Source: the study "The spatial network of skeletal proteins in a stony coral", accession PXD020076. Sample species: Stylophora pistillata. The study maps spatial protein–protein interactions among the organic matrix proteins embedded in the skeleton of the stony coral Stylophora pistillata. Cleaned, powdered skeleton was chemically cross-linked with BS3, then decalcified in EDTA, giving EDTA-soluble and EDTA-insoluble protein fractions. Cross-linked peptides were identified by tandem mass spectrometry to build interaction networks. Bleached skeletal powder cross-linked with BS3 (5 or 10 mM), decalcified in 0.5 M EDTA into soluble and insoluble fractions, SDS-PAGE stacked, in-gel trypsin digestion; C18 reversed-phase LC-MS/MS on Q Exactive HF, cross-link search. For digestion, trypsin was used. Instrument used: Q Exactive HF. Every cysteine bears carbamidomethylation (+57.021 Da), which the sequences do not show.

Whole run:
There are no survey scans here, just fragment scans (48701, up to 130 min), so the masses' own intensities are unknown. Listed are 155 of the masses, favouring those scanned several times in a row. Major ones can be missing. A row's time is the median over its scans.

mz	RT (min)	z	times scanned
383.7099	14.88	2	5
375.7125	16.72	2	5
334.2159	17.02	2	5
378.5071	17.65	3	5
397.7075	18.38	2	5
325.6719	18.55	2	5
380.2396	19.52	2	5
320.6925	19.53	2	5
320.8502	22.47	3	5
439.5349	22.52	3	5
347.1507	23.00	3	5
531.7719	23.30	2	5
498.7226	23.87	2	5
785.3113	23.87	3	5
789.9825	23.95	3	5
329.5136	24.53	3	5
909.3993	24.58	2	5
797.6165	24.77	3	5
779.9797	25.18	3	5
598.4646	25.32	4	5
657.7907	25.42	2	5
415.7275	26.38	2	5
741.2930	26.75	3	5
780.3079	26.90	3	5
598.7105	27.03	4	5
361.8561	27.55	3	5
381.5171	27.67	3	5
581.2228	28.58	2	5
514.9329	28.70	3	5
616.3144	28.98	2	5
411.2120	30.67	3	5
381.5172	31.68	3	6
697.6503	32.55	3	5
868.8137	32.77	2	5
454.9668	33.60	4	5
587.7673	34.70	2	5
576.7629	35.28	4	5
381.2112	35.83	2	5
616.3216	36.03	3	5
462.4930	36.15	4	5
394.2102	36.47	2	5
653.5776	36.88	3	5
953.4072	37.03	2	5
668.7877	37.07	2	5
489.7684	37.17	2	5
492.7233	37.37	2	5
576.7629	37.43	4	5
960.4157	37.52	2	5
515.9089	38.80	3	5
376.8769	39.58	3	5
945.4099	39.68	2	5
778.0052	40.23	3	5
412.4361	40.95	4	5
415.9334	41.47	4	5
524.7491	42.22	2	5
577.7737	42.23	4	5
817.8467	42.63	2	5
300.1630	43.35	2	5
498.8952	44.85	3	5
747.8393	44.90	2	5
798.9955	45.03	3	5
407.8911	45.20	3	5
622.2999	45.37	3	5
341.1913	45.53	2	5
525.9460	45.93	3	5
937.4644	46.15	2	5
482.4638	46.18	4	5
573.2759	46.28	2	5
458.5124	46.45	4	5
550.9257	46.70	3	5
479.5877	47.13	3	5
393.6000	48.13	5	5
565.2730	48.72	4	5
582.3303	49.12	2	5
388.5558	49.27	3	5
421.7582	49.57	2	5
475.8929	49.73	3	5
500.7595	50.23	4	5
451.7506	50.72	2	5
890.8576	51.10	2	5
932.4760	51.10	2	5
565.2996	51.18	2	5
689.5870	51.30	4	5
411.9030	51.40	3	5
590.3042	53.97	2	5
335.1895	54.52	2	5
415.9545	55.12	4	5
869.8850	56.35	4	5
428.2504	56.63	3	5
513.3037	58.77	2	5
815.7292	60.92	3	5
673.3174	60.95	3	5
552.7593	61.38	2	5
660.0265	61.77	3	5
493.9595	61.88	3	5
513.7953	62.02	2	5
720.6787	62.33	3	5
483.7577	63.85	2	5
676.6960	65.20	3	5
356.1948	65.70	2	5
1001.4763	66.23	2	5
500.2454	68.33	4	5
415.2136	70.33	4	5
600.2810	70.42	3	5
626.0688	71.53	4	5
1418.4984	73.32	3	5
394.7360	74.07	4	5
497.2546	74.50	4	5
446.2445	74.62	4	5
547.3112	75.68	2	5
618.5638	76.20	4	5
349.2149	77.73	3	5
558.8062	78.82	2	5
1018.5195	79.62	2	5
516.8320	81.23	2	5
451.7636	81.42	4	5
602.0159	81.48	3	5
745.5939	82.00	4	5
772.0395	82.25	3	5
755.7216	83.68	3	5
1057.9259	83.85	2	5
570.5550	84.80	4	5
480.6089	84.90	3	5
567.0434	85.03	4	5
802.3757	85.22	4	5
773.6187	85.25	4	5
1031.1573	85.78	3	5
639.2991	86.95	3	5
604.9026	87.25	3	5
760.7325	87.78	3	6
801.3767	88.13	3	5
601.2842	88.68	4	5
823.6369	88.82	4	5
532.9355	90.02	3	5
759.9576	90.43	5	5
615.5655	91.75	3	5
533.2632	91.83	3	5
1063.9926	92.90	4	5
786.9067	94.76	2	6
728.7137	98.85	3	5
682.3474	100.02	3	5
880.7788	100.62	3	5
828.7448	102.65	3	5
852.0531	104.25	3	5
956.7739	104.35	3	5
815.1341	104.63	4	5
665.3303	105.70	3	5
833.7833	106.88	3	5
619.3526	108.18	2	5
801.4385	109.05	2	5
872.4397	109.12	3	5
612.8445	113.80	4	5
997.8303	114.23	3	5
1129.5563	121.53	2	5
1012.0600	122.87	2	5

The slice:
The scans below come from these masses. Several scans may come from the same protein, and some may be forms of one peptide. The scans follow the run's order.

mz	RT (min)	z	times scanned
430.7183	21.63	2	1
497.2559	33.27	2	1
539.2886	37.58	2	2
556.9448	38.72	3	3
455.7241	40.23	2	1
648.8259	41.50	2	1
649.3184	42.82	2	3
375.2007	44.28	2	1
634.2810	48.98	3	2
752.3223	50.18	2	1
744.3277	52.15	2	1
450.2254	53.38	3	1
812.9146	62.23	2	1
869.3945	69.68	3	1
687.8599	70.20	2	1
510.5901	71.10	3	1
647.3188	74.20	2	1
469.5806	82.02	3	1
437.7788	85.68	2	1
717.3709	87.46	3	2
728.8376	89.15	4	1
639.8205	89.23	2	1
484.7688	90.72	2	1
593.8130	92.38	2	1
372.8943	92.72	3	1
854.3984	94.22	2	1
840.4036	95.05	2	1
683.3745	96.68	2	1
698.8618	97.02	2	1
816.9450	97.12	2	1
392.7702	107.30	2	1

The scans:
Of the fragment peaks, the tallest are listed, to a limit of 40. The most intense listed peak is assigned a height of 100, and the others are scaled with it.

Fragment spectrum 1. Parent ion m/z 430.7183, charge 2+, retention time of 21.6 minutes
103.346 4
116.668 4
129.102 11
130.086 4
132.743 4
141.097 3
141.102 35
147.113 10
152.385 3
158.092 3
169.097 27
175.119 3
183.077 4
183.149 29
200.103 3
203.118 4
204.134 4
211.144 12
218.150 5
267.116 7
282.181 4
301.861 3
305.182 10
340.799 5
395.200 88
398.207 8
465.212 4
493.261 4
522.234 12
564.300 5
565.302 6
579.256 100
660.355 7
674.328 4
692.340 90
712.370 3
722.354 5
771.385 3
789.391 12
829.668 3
Rank 1: APLGGCGTK
Assignment confidence: high, 99%
Source protein: Zona pellucida sperm-binding protein 2 (ZP2, A0A2B4RGS2)
Interpreted peaks: 147.11 y1, 305.18 y3, 465.21 y4, 522.23 y5, 579.26 y6, 692.34 y7, 789.39 y8, 395.20 y8^2, 169.10 b2, 282.18 b3, 129.10 y1-H2O, 130.09 y1-NH3, 674.33 y7-H2O, 771.39 y8-H2O, 141.10 a2, 183.15 internal PL-CO, 211.14 internal PL

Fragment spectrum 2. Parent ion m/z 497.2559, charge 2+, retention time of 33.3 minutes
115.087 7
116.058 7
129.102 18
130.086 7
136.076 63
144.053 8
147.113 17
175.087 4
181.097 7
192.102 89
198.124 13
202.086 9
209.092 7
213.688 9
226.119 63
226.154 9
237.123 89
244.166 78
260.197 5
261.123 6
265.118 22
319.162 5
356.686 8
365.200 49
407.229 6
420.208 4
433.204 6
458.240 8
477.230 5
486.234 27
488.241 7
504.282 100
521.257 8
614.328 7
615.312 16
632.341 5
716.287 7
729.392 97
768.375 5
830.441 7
Rank 1: YTPQPYPK
Assignment confidence: high, 99%
Source protein: Protein kinase C-binding protein NELL2 (nell2, A0A2B4S1E1)
Interpreted peaks: 147.11 y1, 244.17 y2, 407.23 y3, 504.28 y4, 632.34 y5, 729.39 y6, 365.20 y6^2, 830.44 y7, 265.12 b2, 129.10 y1-H2O, 130.09 y1-NH3, 226.15 y2-H2O, 615.31 y5-NH3, 356.69 y6-NH3^2, 237.12 a2, 198.12 internal PQ-CO, 226.12 internal PQ, 261.12 internal PY, 486.23 internal PQPY, 136.08 imm(Y)

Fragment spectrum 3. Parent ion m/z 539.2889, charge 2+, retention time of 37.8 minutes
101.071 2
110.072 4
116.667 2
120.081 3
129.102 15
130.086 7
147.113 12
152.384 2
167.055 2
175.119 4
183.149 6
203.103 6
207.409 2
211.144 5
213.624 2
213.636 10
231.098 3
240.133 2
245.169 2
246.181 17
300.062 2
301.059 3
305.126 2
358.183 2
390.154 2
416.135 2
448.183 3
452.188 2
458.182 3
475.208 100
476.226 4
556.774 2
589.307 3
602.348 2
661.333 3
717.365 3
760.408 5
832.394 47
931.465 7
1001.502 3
Rank 1: FRGDLQDVK
Assignment confidence: high, 98%
Source protein: Protein kinase C-binding protein NELL2 (nell2, A0A2B4S1E1)
Interpreted peaks: 147.11 y1, 246.18 y2, 602.35 y5, 476.23 b4, 589.31 b5, 717.37 b6, 832.39 b7, 931.47 b8, 129.10 y1-H2O, 130.09 y1-NH3, 101.07 imm(Q), 120.08 imm(F)

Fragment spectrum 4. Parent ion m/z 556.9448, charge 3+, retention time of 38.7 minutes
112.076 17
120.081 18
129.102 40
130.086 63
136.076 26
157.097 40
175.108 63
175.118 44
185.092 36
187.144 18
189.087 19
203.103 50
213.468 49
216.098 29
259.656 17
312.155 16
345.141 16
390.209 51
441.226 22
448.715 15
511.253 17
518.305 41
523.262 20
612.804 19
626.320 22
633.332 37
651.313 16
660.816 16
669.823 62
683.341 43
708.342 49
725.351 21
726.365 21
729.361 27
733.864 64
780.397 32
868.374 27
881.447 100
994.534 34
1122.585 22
Rank 1: TTTNEQITFN[+0.9840]KGSAR
Assignment confidence: high, 99%
Source protein: Uncharacterized protein (AWC38_SpisGene19251, A0A2B4RJP6)
Interpreted peaks: 175.12 y1, 390.21 y4, 518.31 y5, 259.66 y5^2, 633.33 y6, 780.40 y7, 881.45 y8, 441.23 y8^2, 994.53 y9, 1122.59 y10, 626.32 y11^2, 683.34 y12^2, 733.86 y13^2, 523.26 y14^3, 203.10 b2, 725.35 y13-NH3^2, 185.09 b2-H2O, 175.11 a2, 216.10 internal TN, 345.14 internal TNE, 120.08 imm(F)

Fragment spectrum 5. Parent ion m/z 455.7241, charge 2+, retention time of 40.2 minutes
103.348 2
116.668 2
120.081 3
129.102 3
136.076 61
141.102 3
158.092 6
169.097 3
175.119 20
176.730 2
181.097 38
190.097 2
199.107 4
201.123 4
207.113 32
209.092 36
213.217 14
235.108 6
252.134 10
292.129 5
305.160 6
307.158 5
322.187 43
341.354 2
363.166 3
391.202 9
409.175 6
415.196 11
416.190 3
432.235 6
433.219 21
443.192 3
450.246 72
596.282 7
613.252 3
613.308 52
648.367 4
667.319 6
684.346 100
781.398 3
Rank 1: EPAYQFR
Assignment confidence: high, 98%
Source protein: Zona pellucida sperm-binding protein 2 (ZP2, A0A2B4RGS2)
Interpreted peaks: 175.12 y1, 322.19 y2, 450.25 y3, 613.31 y4, 307.16 y4^2, 684.35 y5, 781.40 y6, 391.20 y6^2, 158.09 y1-NH3, 305.16 y2-NH3, 432.24 y3-H2O, 433.22 y3-NH3, 596.28 y4-NH3, 667.32 y5-NH3, 209.09 b2-H2O, 443.19 b4-H2O, 199.11 a2, 141.10 internal PA-CO, 169.10 internal PA, 207.11 internal AY-CO, 235.11 internal AY, 292.13 internal YQ, 363.17 internal AYQ, 120.08 imm(F), 136.08 imm(Y)

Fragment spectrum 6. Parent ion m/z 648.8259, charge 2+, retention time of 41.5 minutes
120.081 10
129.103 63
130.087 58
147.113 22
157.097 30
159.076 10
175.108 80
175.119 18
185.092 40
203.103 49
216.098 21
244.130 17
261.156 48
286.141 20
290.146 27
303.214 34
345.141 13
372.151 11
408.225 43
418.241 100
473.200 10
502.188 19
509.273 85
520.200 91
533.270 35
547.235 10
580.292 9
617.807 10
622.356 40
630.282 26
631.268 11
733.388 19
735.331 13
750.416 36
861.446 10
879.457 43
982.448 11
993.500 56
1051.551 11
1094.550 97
Compared with scan 4, this peptide measures about 372.18 Da lighter. The peaks in common include scan 4's b2. Moved by the same mass: that scan's y6 to 261.16 (y2 here), y7 to 408.23 (y3 here), y8 to 509.27 (y4 here), y9 to 622.36 (y5 here), y10 to 750.42 (y6 here).
Rank 1: TTTNEQITFNK
Assignment confidence: high, 99%
Source protein: Uncharacterized protein (AWC38_SpisGene19251, A0A2B4RJP6)
Interpreted peaks: 147.11 y1, 261.16 y2, 408.23 y3, 509.27 y4, 622.36 y5, 750.42 y6, 879.46 y7, 993.50 y8, 1094.55 y9, 203.10 b2, 547.24 b5, 129.10 y1-H2O, 130.09 y1-NH3, 244.13 y2-NH3, 733.39 y6-NH3, 861.45 y7-H2O, 185.09 b2-H2O, 286.14 b3-H2O, 175.11 a2, 216.10 internal TN, 345.14 internal TNE, 372.15 internal NEQ, 473.20 internal TNEQ, 120.08 imm(F)

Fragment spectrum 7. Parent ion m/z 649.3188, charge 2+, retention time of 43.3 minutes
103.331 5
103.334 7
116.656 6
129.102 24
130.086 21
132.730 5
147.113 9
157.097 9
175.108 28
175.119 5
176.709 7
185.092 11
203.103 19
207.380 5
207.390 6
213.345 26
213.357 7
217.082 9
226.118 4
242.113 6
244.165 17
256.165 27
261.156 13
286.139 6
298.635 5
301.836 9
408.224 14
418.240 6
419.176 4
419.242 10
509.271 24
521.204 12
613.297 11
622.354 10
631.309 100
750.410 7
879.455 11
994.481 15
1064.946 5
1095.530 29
Compared with scan 6, this peptide measures about 0.99 Da heavier. Shared peaks include that scan's b2, y1, y2, y3, y4, y5, y6 and y7. Moved by the same mass: scan 6's y8 to 994.48, y9 to 1095.53.
Rank 1: TTTN[+0.9840]EQITFNK
Assignment confidence: high, 99%
Source protein: Uncharacterized protein (AWC38_SpisGene19251, A0A2B4RJP6)
Interpreted peaks: 147.11 y1, 261.16 y2, 408.22 y3, 509.27 y4, 622.35 y5, 750.41 y6, 879.46 y7, 994.48 y8, 1095.53 y9, 203.10 b2, 419.18 b4, 129.10 y1-H2O, 130.09 y1-NH3, 185.09 b2-H2O, 286.14 b3-H2O, 175.11 a2, 217.08 internal TN[+0.9840]

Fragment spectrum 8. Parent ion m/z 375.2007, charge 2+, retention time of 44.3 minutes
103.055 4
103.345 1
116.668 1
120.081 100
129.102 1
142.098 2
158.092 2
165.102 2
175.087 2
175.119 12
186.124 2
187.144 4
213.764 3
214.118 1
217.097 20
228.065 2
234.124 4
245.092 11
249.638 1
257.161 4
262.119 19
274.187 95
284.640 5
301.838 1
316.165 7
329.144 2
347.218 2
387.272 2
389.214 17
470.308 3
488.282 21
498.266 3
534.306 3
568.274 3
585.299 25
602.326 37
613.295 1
Rank 1: FGGVDVR
Assignment confidence: fairly high, 85%
Source protein: Peroxinectin A (poxA, A0A2B4S3V7)
Interpreted peaks: 175.12 y1, 274.19 y2, 389.21 y3, 488.28 y4, 602.33 y6, 262.12 b3, 158.09 y1-NH3, 257.16 y2-NH3, 585.30 y6-NH3, 234.12 a3, 214.12 internal GGV, 329.14 internal GGVD, 120.08 imm(F)

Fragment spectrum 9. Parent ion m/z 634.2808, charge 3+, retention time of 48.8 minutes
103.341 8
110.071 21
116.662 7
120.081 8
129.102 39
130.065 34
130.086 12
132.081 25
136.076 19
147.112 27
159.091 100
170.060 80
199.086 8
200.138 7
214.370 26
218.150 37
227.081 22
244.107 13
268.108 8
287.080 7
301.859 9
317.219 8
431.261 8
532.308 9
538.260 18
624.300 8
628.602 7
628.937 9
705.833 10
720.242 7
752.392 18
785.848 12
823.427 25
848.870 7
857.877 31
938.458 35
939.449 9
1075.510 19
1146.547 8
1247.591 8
Rank 1: WGSCYTAHDAGYTNVAK
Assignment confidence: high, 99%
Source protein: Uncharacterized protein (AWC38_SpisGene19251, A0A2B4RJP6)
Interpreted peaks: 147.11 y1, 218.15 y2, 317.22 y3, 431.26 y4, 532.31 y5, 752.39 y7, 823.43 y8, 938.46 y9, 1075.51 y10, 538.26 y10^2, 1146.55 y11, 1247.59 y12, 624.30 y12^2, 705.83 y13^2, 785.85 y14^2, 857.88 y16^2, 244.11 b2, 129.10 y1-H2O, 130.09 y1-NH3, 200.14 y2-H2O, 848.87 y16-H2O^2, 628.60 precursor-NH3^3, 110.07 imm(H), 136.08 imm(Y), 159.09 imm(W), 628.94 precursor-NH3^3 M+1

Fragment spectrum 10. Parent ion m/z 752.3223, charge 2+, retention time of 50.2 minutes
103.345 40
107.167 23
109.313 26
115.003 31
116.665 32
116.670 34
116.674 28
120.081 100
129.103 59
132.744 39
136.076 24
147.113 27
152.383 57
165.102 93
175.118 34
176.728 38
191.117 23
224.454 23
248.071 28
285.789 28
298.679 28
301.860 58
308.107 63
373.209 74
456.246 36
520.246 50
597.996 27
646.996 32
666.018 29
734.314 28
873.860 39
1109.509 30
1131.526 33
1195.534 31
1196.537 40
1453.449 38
Rank 1: FCSCSELVM[+15.9949]PEK isolated at M+1
Assignment confidence: medium, 75%
Source protein: Bis(5'-adenosyl)-triphosphatase enpp4 (enpp4, A0A2B4RFR5), if the peptide is right
Interpreted peaks: 147.11 y1, 373.21 y3, 520.25 y4, 1195.53 y10, 308.11 b2, 129.10 y1-H2O, 456.25 y4-CH4SO, 120.08 imm(F), 1196.54 y10 M+1

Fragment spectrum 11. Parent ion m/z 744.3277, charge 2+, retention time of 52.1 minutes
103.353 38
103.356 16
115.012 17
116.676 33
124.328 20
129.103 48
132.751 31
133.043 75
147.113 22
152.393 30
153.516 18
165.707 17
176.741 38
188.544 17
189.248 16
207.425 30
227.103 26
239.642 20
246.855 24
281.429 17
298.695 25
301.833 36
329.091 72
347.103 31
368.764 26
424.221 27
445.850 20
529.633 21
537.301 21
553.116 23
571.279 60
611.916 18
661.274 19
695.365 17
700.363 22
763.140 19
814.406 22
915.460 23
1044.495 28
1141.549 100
Rank 1: EGCPETNYLNYK
Assignment confidence: high, 99%
Source protein: Zona pellucida sperm-binding protein 2 (ZP2, A0A2B4RGS2)
Interpreted peaks: 147.11 y1, 424.22 y3, 537.30 y4, 700.36 y5, 814.41 y6, 915.46 y7, 1044.50 y8, 1141.55 y9, 571.28 y9^2, 347.10 b3, 129.10 y1-H2O, 329.09 b3-H2O, 133.04 imm(C(cam))

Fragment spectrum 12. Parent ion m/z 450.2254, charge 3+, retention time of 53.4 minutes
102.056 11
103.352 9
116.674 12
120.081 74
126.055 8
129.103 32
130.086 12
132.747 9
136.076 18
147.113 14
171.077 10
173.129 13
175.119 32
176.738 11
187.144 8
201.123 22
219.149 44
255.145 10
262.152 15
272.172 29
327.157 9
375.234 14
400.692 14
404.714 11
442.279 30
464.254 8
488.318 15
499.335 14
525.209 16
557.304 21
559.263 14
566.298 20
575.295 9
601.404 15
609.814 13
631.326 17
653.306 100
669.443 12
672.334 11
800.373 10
Rank 1: ESGFRVDDGIPR isolated at M+1
Assignment confidence: fairly high, 90%
Source protein: DNA double-strand break repair Rad50 ATPase (rad50, A0A2B4RUN1)
Interpreted peaks: 175.12 y1, 272.17 y2, 442.28 y4, 557.30 y5, 672.33 y6, 464.25 y8^2, 566.30 y10^2, 609.81 y11^2, 255.15 y2-NH3, 559.26 b5-H2O, 102.06 a1, 120.08 imm(F)

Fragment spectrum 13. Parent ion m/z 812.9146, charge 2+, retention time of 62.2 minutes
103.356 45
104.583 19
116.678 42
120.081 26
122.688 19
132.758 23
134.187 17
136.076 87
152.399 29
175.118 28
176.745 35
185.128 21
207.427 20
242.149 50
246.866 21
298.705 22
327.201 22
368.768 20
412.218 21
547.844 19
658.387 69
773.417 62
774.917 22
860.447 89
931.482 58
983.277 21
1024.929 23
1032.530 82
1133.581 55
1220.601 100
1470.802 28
Rank 1: AGLYSTTASN[+0.9840]GVVIDR
Assignment confidence: high, 99%
Source protein: DNA double-strand break repair Rad50 ATPase (rad50, A0A2B4RUN1)
Interpreted peaks: 175.12 y1, 658.39 y6, 773.42 y7, 860.45 y8, 931.48 y9, 1032.53 y10, 1133.58 y11, 1220.60 y12, 242.15 b3, 136.08 imm(Y)

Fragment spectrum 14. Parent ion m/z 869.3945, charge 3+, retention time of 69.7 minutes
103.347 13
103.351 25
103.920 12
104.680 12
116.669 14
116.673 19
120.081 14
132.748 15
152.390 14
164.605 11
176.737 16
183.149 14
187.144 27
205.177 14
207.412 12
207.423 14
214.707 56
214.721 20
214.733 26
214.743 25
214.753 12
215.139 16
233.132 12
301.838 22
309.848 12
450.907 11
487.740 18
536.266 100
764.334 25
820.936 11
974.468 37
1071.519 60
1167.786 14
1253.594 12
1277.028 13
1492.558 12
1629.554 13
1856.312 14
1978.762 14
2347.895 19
Rank 1: TLFTNCHEDVDTTPPIAGECTAR isolated at M+1
Assignment confidence: low, 60%
Source protein: DNA double-strand break repair Rad50 ATPase (rad50, A0A2B4RUN1), if the peptide is right
Interpreted peaks: 764.33 y7, 974.47 y9, 487.74 y9^2, 1071.52 y10, 536.27 y10^2, 215.14 b2, 187.14 a2, 120.08 imm(F)

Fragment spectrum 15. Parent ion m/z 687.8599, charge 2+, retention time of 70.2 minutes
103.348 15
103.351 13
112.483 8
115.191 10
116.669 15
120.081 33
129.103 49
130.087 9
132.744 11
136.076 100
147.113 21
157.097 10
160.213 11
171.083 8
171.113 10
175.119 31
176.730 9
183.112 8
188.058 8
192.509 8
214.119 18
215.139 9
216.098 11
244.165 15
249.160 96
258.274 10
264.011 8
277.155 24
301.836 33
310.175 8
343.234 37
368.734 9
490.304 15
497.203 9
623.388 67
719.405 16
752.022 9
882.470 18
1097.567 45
Rank 1: YISQYTQFPVK isolated at M+1
Assignment confidence: high, 99%
Source protein: Zona pellucida sperm-binding protein 2 (ZP2, A0A2B4RGS2)
Interpreted peaks: 147.11 y1, 343.23 y3, 490.30 y4, 719.41 y6, 882.47 y7, 1097.57 y9, 277.16 b2, 129.10 y1-H2O, 130.09 y1-NH3, 249.16 a2, 216.10 internal SQ, 120.08 imm(F), 136.08 imm(Y)

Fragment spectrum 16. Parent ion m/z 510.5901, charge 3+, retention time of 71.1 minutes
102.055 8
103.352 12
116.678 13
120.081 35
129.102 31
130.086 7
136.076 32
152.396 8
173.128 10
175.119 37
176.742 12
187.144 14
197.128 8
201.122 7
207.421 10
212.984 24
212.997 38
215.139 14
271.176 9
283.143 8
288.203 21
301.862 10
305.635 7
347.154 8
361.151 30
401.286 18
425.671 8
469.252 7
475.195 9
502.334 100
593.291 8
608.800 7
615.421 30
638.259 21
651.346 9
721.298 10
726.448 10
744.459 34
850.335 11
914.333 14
Rank 1: CKADYM[+15.9949]ELTLIR isolated at M+1
Assignment confidence: high, 98%
Source protein: Zona pellucida sperm-binding protein 2 (ZP2, A0A2B4RGS2)
Interpreted peaks: 175.12 y1, 288.20 y2, 401.29 y3, 502.33 y4, 615.42 y5, 744.46 y6, 475.20 b4, 638.26 b5, 914.33 b7, 271.18 y2-NH3, 726.45 y6-H2O, 721.30 b6-CH4SO, 850.34 b7-CH4SO, 187.14 internal LT-CO, 197.13 internal LT-H2O, 215.14 internal LT, 102.06 imm(E), 136.08 imm(Y)

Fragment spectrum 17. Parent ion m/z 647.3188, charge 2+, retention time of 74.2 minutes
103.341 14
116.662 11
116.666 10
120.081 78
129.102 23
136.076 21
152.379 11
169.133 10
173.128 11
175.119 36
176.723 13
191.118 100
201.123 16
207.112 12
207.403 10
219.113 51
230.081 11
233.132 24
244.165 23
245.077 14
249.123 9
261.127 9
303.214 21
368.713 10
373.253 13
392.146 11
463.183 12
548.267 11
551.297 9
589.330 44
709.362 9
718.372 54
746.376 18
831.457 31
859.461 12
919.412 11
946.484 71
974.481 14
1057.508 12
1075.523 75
Rank 1: AFEDLESEVVR
Assignment confidence: high, 99%
Source protein: DNA double-strand break repair Rad50 ATPase (rad50, A0A2B4RUN1)
Interpreted peaks: 175.12 y1, 373.25 y3, 589.33 y5, 718.37 y6, 831.46 y7, 946.48 y8, 1075.52 y9, 219.11 b2, 463.18 b4, 1057.51 y9-H2O, 191.12 a2, 245.08 internal ED, 392.15 internal FED, 120.08 imm(F)

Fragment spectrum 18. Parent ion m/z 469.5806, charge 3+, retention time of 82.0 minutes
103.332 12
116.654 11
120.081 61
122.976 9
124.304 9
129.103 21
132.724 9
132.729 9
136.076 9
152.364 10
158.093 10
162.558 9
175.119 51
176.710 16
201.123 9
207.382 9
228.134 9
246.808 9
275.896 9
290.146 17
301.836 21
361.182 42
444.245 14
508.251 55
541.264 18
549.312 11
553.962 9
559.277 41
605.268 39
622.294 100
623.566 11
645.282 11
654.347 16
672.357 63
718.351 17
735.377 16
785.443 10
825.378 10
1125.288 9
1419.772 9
Rank 1: KTVDDILNFADR
Assignment confidence: high, 99%
Source protein: DNA double-strand break repair Rad50 ATPase (rad50, A0A2B4RUN1)
Interpreted peaks: 175.12 y1, 290.15 y2, 361.18 y3, 508.25 y4, 622.29 y5, 735.38 y6, 444.25 b4, 559.28 b5, 672.36 b6, 785.44 b7, 158.09 y1-NH3, 605.27 y5-NH3, 718.35 y6-NH3, 541.26 b5-H2O, 654.35 b6-H2O, 201.12 internal TV, 228.13 internal LN, 120.08 imm(F)

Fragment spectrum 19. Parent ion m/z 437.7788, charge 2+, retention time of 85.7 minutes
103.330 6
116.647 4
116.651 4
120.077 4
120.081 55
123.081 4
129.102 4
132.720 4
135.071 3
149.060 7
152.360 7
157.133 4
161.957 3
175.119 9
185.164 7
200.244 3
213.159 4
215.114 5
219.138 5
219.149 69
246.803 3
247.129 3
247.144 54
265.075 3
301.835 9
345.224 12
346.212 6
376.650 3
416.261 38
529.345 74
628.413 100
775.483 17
Rank 1: VFVLAIGR
Assignment confidence: high, 99%
Source protein: Hemicentin-1 (HMCN1, A0A2B4RG24)
Interpreted peaks: 175.12 y1, 345.22 y3, 416.26 y4, 529.35 y5, 628.41 y6, 775.48 y7, 247.14 b2, 346.21 b3, 215.11 y2-NH3, 219.15 a2, 185.16 internal VL-CO, 213.16 internal VL, 120.08 imm(F)

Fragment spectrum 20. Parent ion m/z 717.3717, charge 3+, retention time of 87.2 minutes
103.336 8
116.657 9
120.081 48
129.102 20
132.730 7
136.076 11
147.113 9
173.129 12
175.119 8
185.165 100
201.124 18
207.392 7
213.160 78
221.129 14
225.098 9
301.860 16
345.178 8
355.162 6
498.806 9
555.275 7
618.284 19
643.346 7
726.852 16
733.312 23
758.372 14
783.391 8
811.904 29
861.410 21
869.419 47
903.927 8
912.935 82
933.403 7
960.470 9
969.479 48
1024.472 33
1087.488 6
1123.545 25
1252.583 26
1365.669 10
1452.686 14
Rank 1: LVISN[+0.9840]GLSLEVYKDEANER
Assignment confidence: high, 99%
Source protein: Uncharacterized protein (AWC38_SpisGene19251, A0A2B4RJP6)
Interpreted peaks: 175.12 y1, 618.28 y5, 733.31 y6, 861.41 y7, 1024.47 y8, 1123.55 y9, 1252.58 y10, 1365.67 y11, 1452.69 y12, 726.85 y12^2, 783.39 y13^2, 811.90 y14^2, 869.42 y15^2, 912.94 y16^2, 969.48 y17^2, 213.16 b2, 903.93 y16-H2O^2, 960.47 y17-H2O^2, 185.17 a2, 173.13 internal IS-CO, 201.12 internal IS, 136.08 imm(Y)

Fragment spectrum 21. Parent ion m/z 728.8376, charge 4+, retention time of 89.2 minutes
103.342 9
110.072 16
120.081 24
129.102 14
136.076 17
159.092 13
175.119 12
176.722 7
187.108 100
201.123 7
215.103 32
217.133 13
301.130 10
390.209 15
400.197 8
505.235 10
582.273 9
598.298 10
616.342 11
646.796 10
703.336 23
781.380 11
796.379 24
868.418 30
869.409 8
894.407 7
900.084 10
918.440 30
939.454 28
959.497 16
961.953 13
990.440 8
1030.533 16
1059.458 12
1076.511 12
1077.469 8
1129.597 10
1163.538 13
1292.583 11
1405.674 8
Rank 1: DVVYHQTM[+15.9949]SPFWLESHASYIDSQR
Assignment confidence: fairly high, 95%
Source protein: Uncharacterized protein (AWC38_SpisGene19251, A0A2B4RJP6)
Interpreted peaks: 175.12 y1, 390.21 y3, 505.24 y4, 781.38 y6, 868.42 y7, 939.45 y8, 1076.51 y9, 1163.54 y10, 582.27 y10^2, 1292.58 y11, 646.80 y11^2, 1405.67 y12, 703.34 y12^2, 796.38 y13^2, 918.44 y15^2, 961.95 y16^2, 900.08 y22^3, 215.10 b2, 990.44 b8, 1077.47 b9, 1059.46 b9-H2O, 187.11 a2, 301.13 internal YH, 400.20 internal VYH, 110.07 imm(H), 120.08 imm(F), 136.08 imm(Y), 159.09 imm(W)

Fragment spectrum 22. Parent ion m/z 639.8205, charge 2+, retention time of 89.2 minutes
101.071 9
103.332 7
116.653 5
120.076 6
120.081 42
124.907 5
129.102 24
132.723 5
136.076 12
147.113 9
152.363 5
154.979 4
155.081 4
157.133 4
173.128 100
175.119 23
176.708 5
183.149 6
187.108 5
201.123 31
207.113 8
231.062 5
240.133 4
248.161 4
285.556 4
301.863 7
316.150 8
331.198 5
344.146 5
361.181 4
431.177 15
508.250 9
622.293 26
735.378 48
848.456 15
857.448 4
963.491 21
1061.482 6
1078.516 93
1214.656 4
Relative to scan 18, this peptide measures about 128.09 Da lighter. Shared peaks include scan 18's y1, y3, y4, y5 and y6. Moved by the same mass: scan 18's b4 to 316.15 (b3 here), b5 to 431.18 (b4 here).
Rank 1: TVDDILNFADR
Assignment confidence: high, 99%
Source protein: DNA double-strand break repair Rad50 ATPase (rad50, A0A2B4RUN1)
Interpreted peaks: 175.12 y1, 361.18 y3, 508.25 y4, 622.29 y5, 735.38 y6, 848.46 y7, 963.49 y8, 1078.52 y9, 201.12 b2, 316.15 b3, 431.18 b4, 1061.48 y9-NH3, 173.13 a2, 231.06 internal DD, 344.15 internal DDI, 120.08 imm(F)

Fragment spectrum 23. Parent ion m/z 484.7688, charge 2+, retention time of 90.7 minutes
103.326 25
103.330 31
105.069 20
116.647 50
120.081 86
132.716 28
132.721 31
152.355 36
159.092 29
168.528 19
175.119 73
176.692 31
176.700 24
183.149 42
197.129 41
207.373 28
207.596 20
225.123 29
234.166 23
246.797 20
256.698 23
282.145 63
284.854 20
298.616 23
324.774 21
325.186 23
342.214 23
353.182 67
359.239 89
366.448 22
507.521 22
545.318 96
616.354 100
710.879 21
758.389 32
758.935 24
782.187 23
Rank 1: [-17.0265]-QIGAAWAIR
Assignment confidence: high, 99%
Source protein: Golgi-associated plant pathogenesis-related protein 1 (Glipr2, A0A2B4S9F4)
Interpreted peaks: 175.12 y1, 359.24 y3, 545.32 y4, 616.35 y5, 225.12 b2, 282.15 b3, 353.18 b4, 342.21 y3-NH3, 197.13 a2, 325.19 a4, 159.09 imm(W)

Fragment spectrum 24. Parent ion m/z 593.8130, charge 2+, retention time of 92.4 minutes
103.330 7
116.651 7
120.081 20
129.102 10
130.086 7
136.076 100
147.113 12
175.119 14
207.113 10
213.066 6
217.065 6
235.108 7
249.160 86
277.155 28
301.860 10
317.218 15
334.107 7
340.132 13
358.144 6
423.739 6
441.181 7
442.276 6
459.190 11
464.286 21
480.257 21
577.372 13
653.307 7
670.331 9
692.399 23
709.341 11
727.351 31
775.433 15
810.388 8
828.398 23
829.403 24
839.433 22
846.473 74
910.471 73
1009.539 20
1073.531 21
Rank 1: LYAM[+15.9949]DLFGLK
Assignment confidence: high, 99%
Source protein: DNA double-strand break repair Rad50 ATPase (rad50, A0A2B4RUN1)
Interpreted peaks: 147.11 y1, 317.22 y3, 464.29 y4, 577.37 y5, 692.40 y6, 839.43 y7, 910.47 y8, 1073.53 y9, 277.16 b2, 129.10 y1-H2O, 130.09 y1-NH3, 775.43 y7-CH4SO, 846.47 y8-CH4SO, 1009.54 y9-CH4SO, 249.16 a2, 207.11 internal YA-CO, 235.11 internal YA, 334.11 internal AM[+15.9949]D, 120.08 imm(F), 136.08 imm(Y)

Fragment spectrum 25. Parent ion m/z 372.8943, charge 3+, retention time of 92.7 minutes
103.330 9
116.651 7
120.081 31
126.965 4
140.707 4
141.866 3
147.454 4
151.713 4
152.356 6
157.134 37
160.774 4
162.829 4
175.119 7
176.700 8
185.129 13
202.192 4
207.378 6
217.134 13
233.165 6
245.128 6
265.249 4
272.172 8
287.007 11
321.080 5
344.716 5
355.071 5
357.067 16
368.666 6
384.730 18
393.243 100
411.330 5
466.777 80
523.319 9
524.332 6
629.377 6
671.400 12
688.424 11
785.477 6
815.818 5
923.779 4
Rank 1: ALFPFLRPR
Assignment confidence: high, 99%
Source protein: DNA double-strand break repair Rad50 ATPase (rad50, A0A2B4RUN1)
Interpreted peaks: 175.12 y1, 272.17 y2, 688.42 y5, 344.72 y5^2, 785.48 y6, 393.24 y6^2, 466.78 y7^2, 523.32 y8^2, 185.13 b2, 524.33 y4-NH3, 384.73 y6-NH3^2, 157.13 a2, 217.13 internal FP-CO, 245.13 internal FP, 120.08 imm(F)

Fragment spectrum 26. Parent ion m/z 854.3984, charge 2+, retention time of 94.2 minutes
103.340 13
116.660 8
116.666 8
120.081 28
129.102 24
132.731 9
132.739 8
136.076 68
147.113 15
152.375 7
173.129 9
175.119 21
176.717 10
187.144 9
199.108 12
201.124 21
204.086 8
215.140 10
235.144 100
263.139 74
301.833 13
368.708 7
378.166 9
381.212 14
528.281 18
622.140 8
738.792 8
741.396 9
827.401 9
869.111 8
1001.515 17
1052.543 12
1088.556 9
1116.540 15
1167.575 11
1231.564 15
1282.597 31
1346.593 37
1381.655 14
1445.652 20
Rank 1: VYVDDS[+27.9949]M[+15.9949]INVFSFK
Assignment confidence: fairly high, 90%
Source protein: Protein kinase C-binding protein NELL2 (nell2, A0A2B4S1E1)
Interpreted peaks: 147.11 y1, 381.21 y3, 528.28 y4, 741.40 y6, 1001.52 y8, 1116.54 y9, 1231.56 y10, 1346.59 y11, 1445.65 y12, 263.14 b2, 129.10 y1-H2O, 1052.54 y9-CH4SO, 1167.58 y10-CH4SO, 1282.60 y11-CH4SO, 1381.66 y12-CH4SO, 235.14 a2, 378.17 internal YVD, 120.08 imm(F), 136.08 imm(Y)

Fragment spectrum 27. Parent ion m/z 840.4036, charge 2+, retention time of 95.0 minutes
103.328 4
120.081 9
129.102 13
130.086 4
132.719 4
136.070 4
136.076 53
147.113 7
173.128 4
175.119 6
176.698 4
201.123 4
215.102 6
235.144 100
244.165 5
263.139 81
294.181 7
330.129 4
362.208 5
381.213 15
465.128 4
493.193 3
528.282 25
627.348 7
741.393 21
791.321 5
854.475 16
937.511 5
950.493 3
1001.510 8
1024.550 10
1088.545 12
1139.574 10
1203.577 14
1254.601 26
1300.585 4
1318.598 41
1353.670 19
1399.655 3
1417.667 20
Compared with scan 26, the neutral mass is about 27.99 Da lighter. Shared peaks include that scan's b2, y1, y3, y4, y6 and y8. Shifted by that mass: scan 26's y9 to 1088.55, y10 to 1203.58, y11 to 1318.60, y12 to 1417.67.
Rank 1: VYVDDSM[+15.9949]INVFSFK
Assignment confidence: high, 99%
Source protein: Protein kinase C-binding protein NELL2 (nell2, A0A2B4S1E1)
Interpreted peaks: 147.11 y1, 294.18 y2, 381.21 y3, 528.28 y4, 627.35 y5, 741.39 y6, 854.48 y7, 1001.51 y8, 1088.55 y9, 1203.58 y10, 1318.60 y11, 1417.67 y12, 263.14 b2, 362.21 b3, 129.10 y1-H2O, 130.09 y1-NH3, 937.51 y8-CH4SO, 1024.55 y9-CH4SO, 1139.57 y10-CH4SO, 1254.60 y11-CH4SO, 1300.59 y11-H2O, 1353.67 y12-CH4SO, 1399.66 y12-H2O, 235.14 a2, 215.10 internal VD, 330.13 internal VDD, 465.13 internal DDSM[+15.9949], 493.19 internal YVDD, 120.08 imm(F), 136.08 imm(Y)

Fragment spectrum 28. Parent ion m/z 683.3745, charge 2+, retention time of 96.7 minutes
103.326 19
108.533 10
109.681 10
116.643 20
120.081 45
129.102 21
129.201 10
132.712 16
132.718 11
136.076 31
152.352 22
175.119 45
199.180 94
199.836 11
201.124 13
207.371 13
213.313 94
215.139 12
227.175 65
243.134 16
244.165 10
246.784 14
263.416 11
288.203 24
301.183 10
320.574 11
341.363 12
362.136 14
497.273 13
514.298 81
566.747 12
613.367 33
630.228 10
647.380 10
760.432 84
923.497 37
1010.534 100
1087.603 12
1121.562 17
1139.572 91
Rank 1: LLESYFVPELR
Assignment confidence: high, 99%
Source protein: DNA double-strand break repair Rad50 ATPase (rad50, A0A2B4RUN1)
Interpreted peaks: 175.12 y1, 288.20 y2, 514.30 y4, 613.37 y5, 760.43 y6, 923.50 y7, 1010.53 y8, 1139.57 y9, 227.18 b2, 497.27 y4-NH3, 1121.56 y9-H2O, 199.18 a2, 215.14 internal LE-CO, 243.13 internal LE, 120.08 imm(F), 136.08 imm(Y)

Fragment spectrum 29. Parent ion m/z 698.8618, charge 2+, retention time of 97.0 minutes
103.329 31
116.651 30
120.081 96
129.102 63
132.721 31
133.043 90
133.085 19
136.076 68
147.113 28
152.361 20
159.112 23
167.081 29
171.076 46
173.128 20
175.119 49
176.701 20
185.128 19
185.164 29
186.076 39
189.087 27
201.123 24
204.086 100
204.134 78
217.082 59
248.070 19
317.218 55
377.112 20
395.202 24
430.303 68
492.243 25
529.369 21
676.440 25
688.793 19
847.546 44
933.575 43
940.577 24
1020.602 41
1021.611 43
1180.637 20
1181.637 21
Rank 1: TDCSSGLFVILGK
Assignment confidence: high, 99%
Source protein: DNA double-strand break repair Rad50 ATPase (rad50, A0A2B4RUN1)
Interpreted peaks: 147.11 y1, 204.13 y2, 317.22 y3, 430.30 y4, 529.37 y5, 676.44 y6, 933.58 y9, 1020.60 y10, 1180.64 y11, 217.08 b2, 377.11 b3, 129.10 y1-H2O, 189.09 a2, 120.08 imm(F), 133.04 imm(C(cam)), 1021.61 y10 M+1, 1181.64 y11 M+1

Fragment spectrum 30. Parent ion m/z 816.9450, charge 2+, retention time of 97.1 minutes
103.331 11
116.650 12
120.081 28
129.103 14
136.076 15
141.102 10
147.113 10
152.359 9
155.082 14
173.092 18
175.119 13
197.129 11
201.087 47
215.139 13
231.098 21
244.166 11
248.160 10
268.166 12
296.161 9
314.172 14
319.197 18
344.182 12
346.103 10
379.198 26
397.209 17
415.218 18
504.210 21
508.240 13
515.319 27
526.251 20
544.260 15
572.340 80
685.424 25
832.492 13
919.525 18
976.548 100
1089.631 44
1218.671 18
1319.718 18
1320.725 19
Rank 1: EALTELGSFIGPVATK
Assignment confidence: high, 99%
Source protein: DNA double-strand break repair Rad50 ATPase (rad50, A0A2B4RUN1)
Interpreted peaks: 147.11 y1, 248.16 y2, 319.20 y3, 515.32 y5, 572.34 y6, 685.42 y7, 832.49 y8, 919.53 y9, 976.55 y10, 1089.63 y11, 1218.67 y12, 1319.72 y13, 201.09 b2, 314.17 b3, 415.22 b4, 544.26 b5, 129.10 y1-H2O, 296.16 b3-H2O, 397.21 b4-H2O, 526.25 b5-H2O, 173.09 a2, 155.08 internal GP, 197.13 internal PV, 215.14 internal LT, 231.10 internal TE, 268.17 internal IGP, 344.18 internal LTE, 120.08 imm(F), 1320.73 y13 M+1

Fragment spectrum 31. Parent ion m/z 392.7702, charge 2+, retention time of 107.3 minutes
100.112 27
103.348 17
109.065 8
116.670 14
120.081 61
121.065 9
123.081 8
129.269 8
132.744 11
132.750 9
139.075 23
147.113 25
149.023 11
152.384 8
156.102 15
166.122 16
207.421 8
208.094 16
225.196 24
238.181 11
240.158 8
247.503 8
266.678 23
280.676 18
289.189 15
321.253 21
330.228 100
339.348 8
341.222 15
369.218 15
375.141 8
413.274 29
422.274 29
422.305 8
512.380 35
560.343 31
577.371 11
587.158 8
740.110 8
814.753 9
Rank 1: no confident match

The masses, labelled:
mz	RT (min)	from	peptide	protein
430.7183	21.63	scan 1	APLGGCGTK	ZP2
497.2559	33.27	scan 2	YTPQPYPK	nell2
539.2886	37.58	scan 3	FRGDLQDVK	nell2
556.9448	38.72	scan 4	TTTNEQITFN[+0.9840]KGSAR	Uncharacterized protein (A0A2B4RJP6)
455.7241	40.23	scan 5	EPAYQFR	ZP2
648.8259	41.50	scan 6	TTTNEQITFNK	Uncharacterized protein (A0A2B4RJP6)
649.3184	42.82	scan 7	TTTN[+0.9840]EQITFNK	Uncharacterized protein (A0A2B4RJP6)
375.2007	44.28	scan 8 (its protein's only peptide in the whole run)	FGGVDVR	poxA (rests on one peptide)
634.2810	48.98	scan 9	WGSCYTAHDAGYTNVAK	Uncharacterized protein (A0A2B4RJP6)
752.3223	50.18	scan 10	FCSCSELVM[+15.9949]PEK isolated at M+1 (uncertain)	enpp4, if the peptide is right
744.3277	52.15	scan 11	EGCPETNYLNYK	ZP2
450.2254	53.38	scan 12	ESGFRVDDGIPR isolated at M+1	rad50
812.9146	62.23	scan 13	AGLYSTTASN[+0.9840]GVVIDR	rad50
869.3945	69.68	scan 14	TLFTNCHEDVDTTPPIAGECTAR isolated at M+1 (uncertain)	rad50, if the peptide is right
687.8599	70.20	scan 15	YISQYTQFPVK isolated at M+1	ZP2
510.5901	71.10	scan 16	CKADYM[+15.9949]ELTLIR isolated at M+1	ZP2
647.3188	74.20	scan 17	AFEDLESEVVR	rad50
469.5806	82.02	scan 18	KTVDDILNFADR	rad50
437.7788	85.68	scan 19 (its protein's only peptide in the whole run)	VFVLAIGR	HMCN1 (rests on one peptide)
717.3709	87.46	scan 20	LVISN[+0.9840]GLSLEVYKDEANER	Uncharacterized protein (A0A2B4RJP6)
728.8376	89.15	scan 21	DVVYHQTM[+15.9949]SPFWLESHASYIDSQR	Uncharacterized protein (A0A2B4RJP6)
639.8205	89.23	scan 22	TVDDILNFADR	rad50
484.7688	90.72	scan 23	[-17.0265]-QIGAAWAIR	Glipr2
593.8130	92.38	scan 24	LYAM[+15.9949]DLFGLK	rad50
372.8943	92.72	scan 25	ALFPFLRPR	rad50
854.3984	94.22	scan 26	VYVDDS[+27.9949]M[+15.9949]INVFSFK	nell2
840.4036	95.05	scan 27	VYVDDSM[+15.9949]INVFSFK	nell2
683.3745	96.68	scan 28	LLESYFVPELR	rad50
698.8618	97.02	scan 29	TDCSSGLFVILGK	rad50
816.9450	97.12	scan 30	EALTELGSFIGPVATK	rad50
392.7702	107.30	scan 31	unlabelled	-

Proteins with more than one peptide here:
- Scans 1, 5, 11, 15 and 16: 5 peptides of Zona pellucida sperm-binding protein 2 (ZP2, A0A2B4RGS2). These scans cover residues 39-50, 82-90, 117-123, 168-178 and 226-237 of its 353 residues.
- Scans 2, 3, 26 and 27: 3 peptides of Protein kinase C-binding protein NELL2 (nell2, A0A2B4S1E1). These scans cover residues 178-199 and 223-231 of its 445 residues.
- Scans 4, 6, 7, 9, 20 and 21: 5 peptides of Uncharacterized protein (AWC38_SpisGene19251, A0A2B4RJP6). These scans cover residues 21-59, 170-186 and 191-209 of its 223 residues.
- Scans 12, 13, 17, 18, 22, 24, 25, 28, 29 and 30: 10 peptides of DNA double-strand break repair Rad50 ATPase (rad50, A0A2B4RUN1). These scans cover residues 641-649, 1188-1203, 1283-1294, 2211-2221, 2489-2498, 3706-3721, 3827-3839, 4907-4917 and 5798-5809 of its 6755 residues. Scan 14 may belong here too.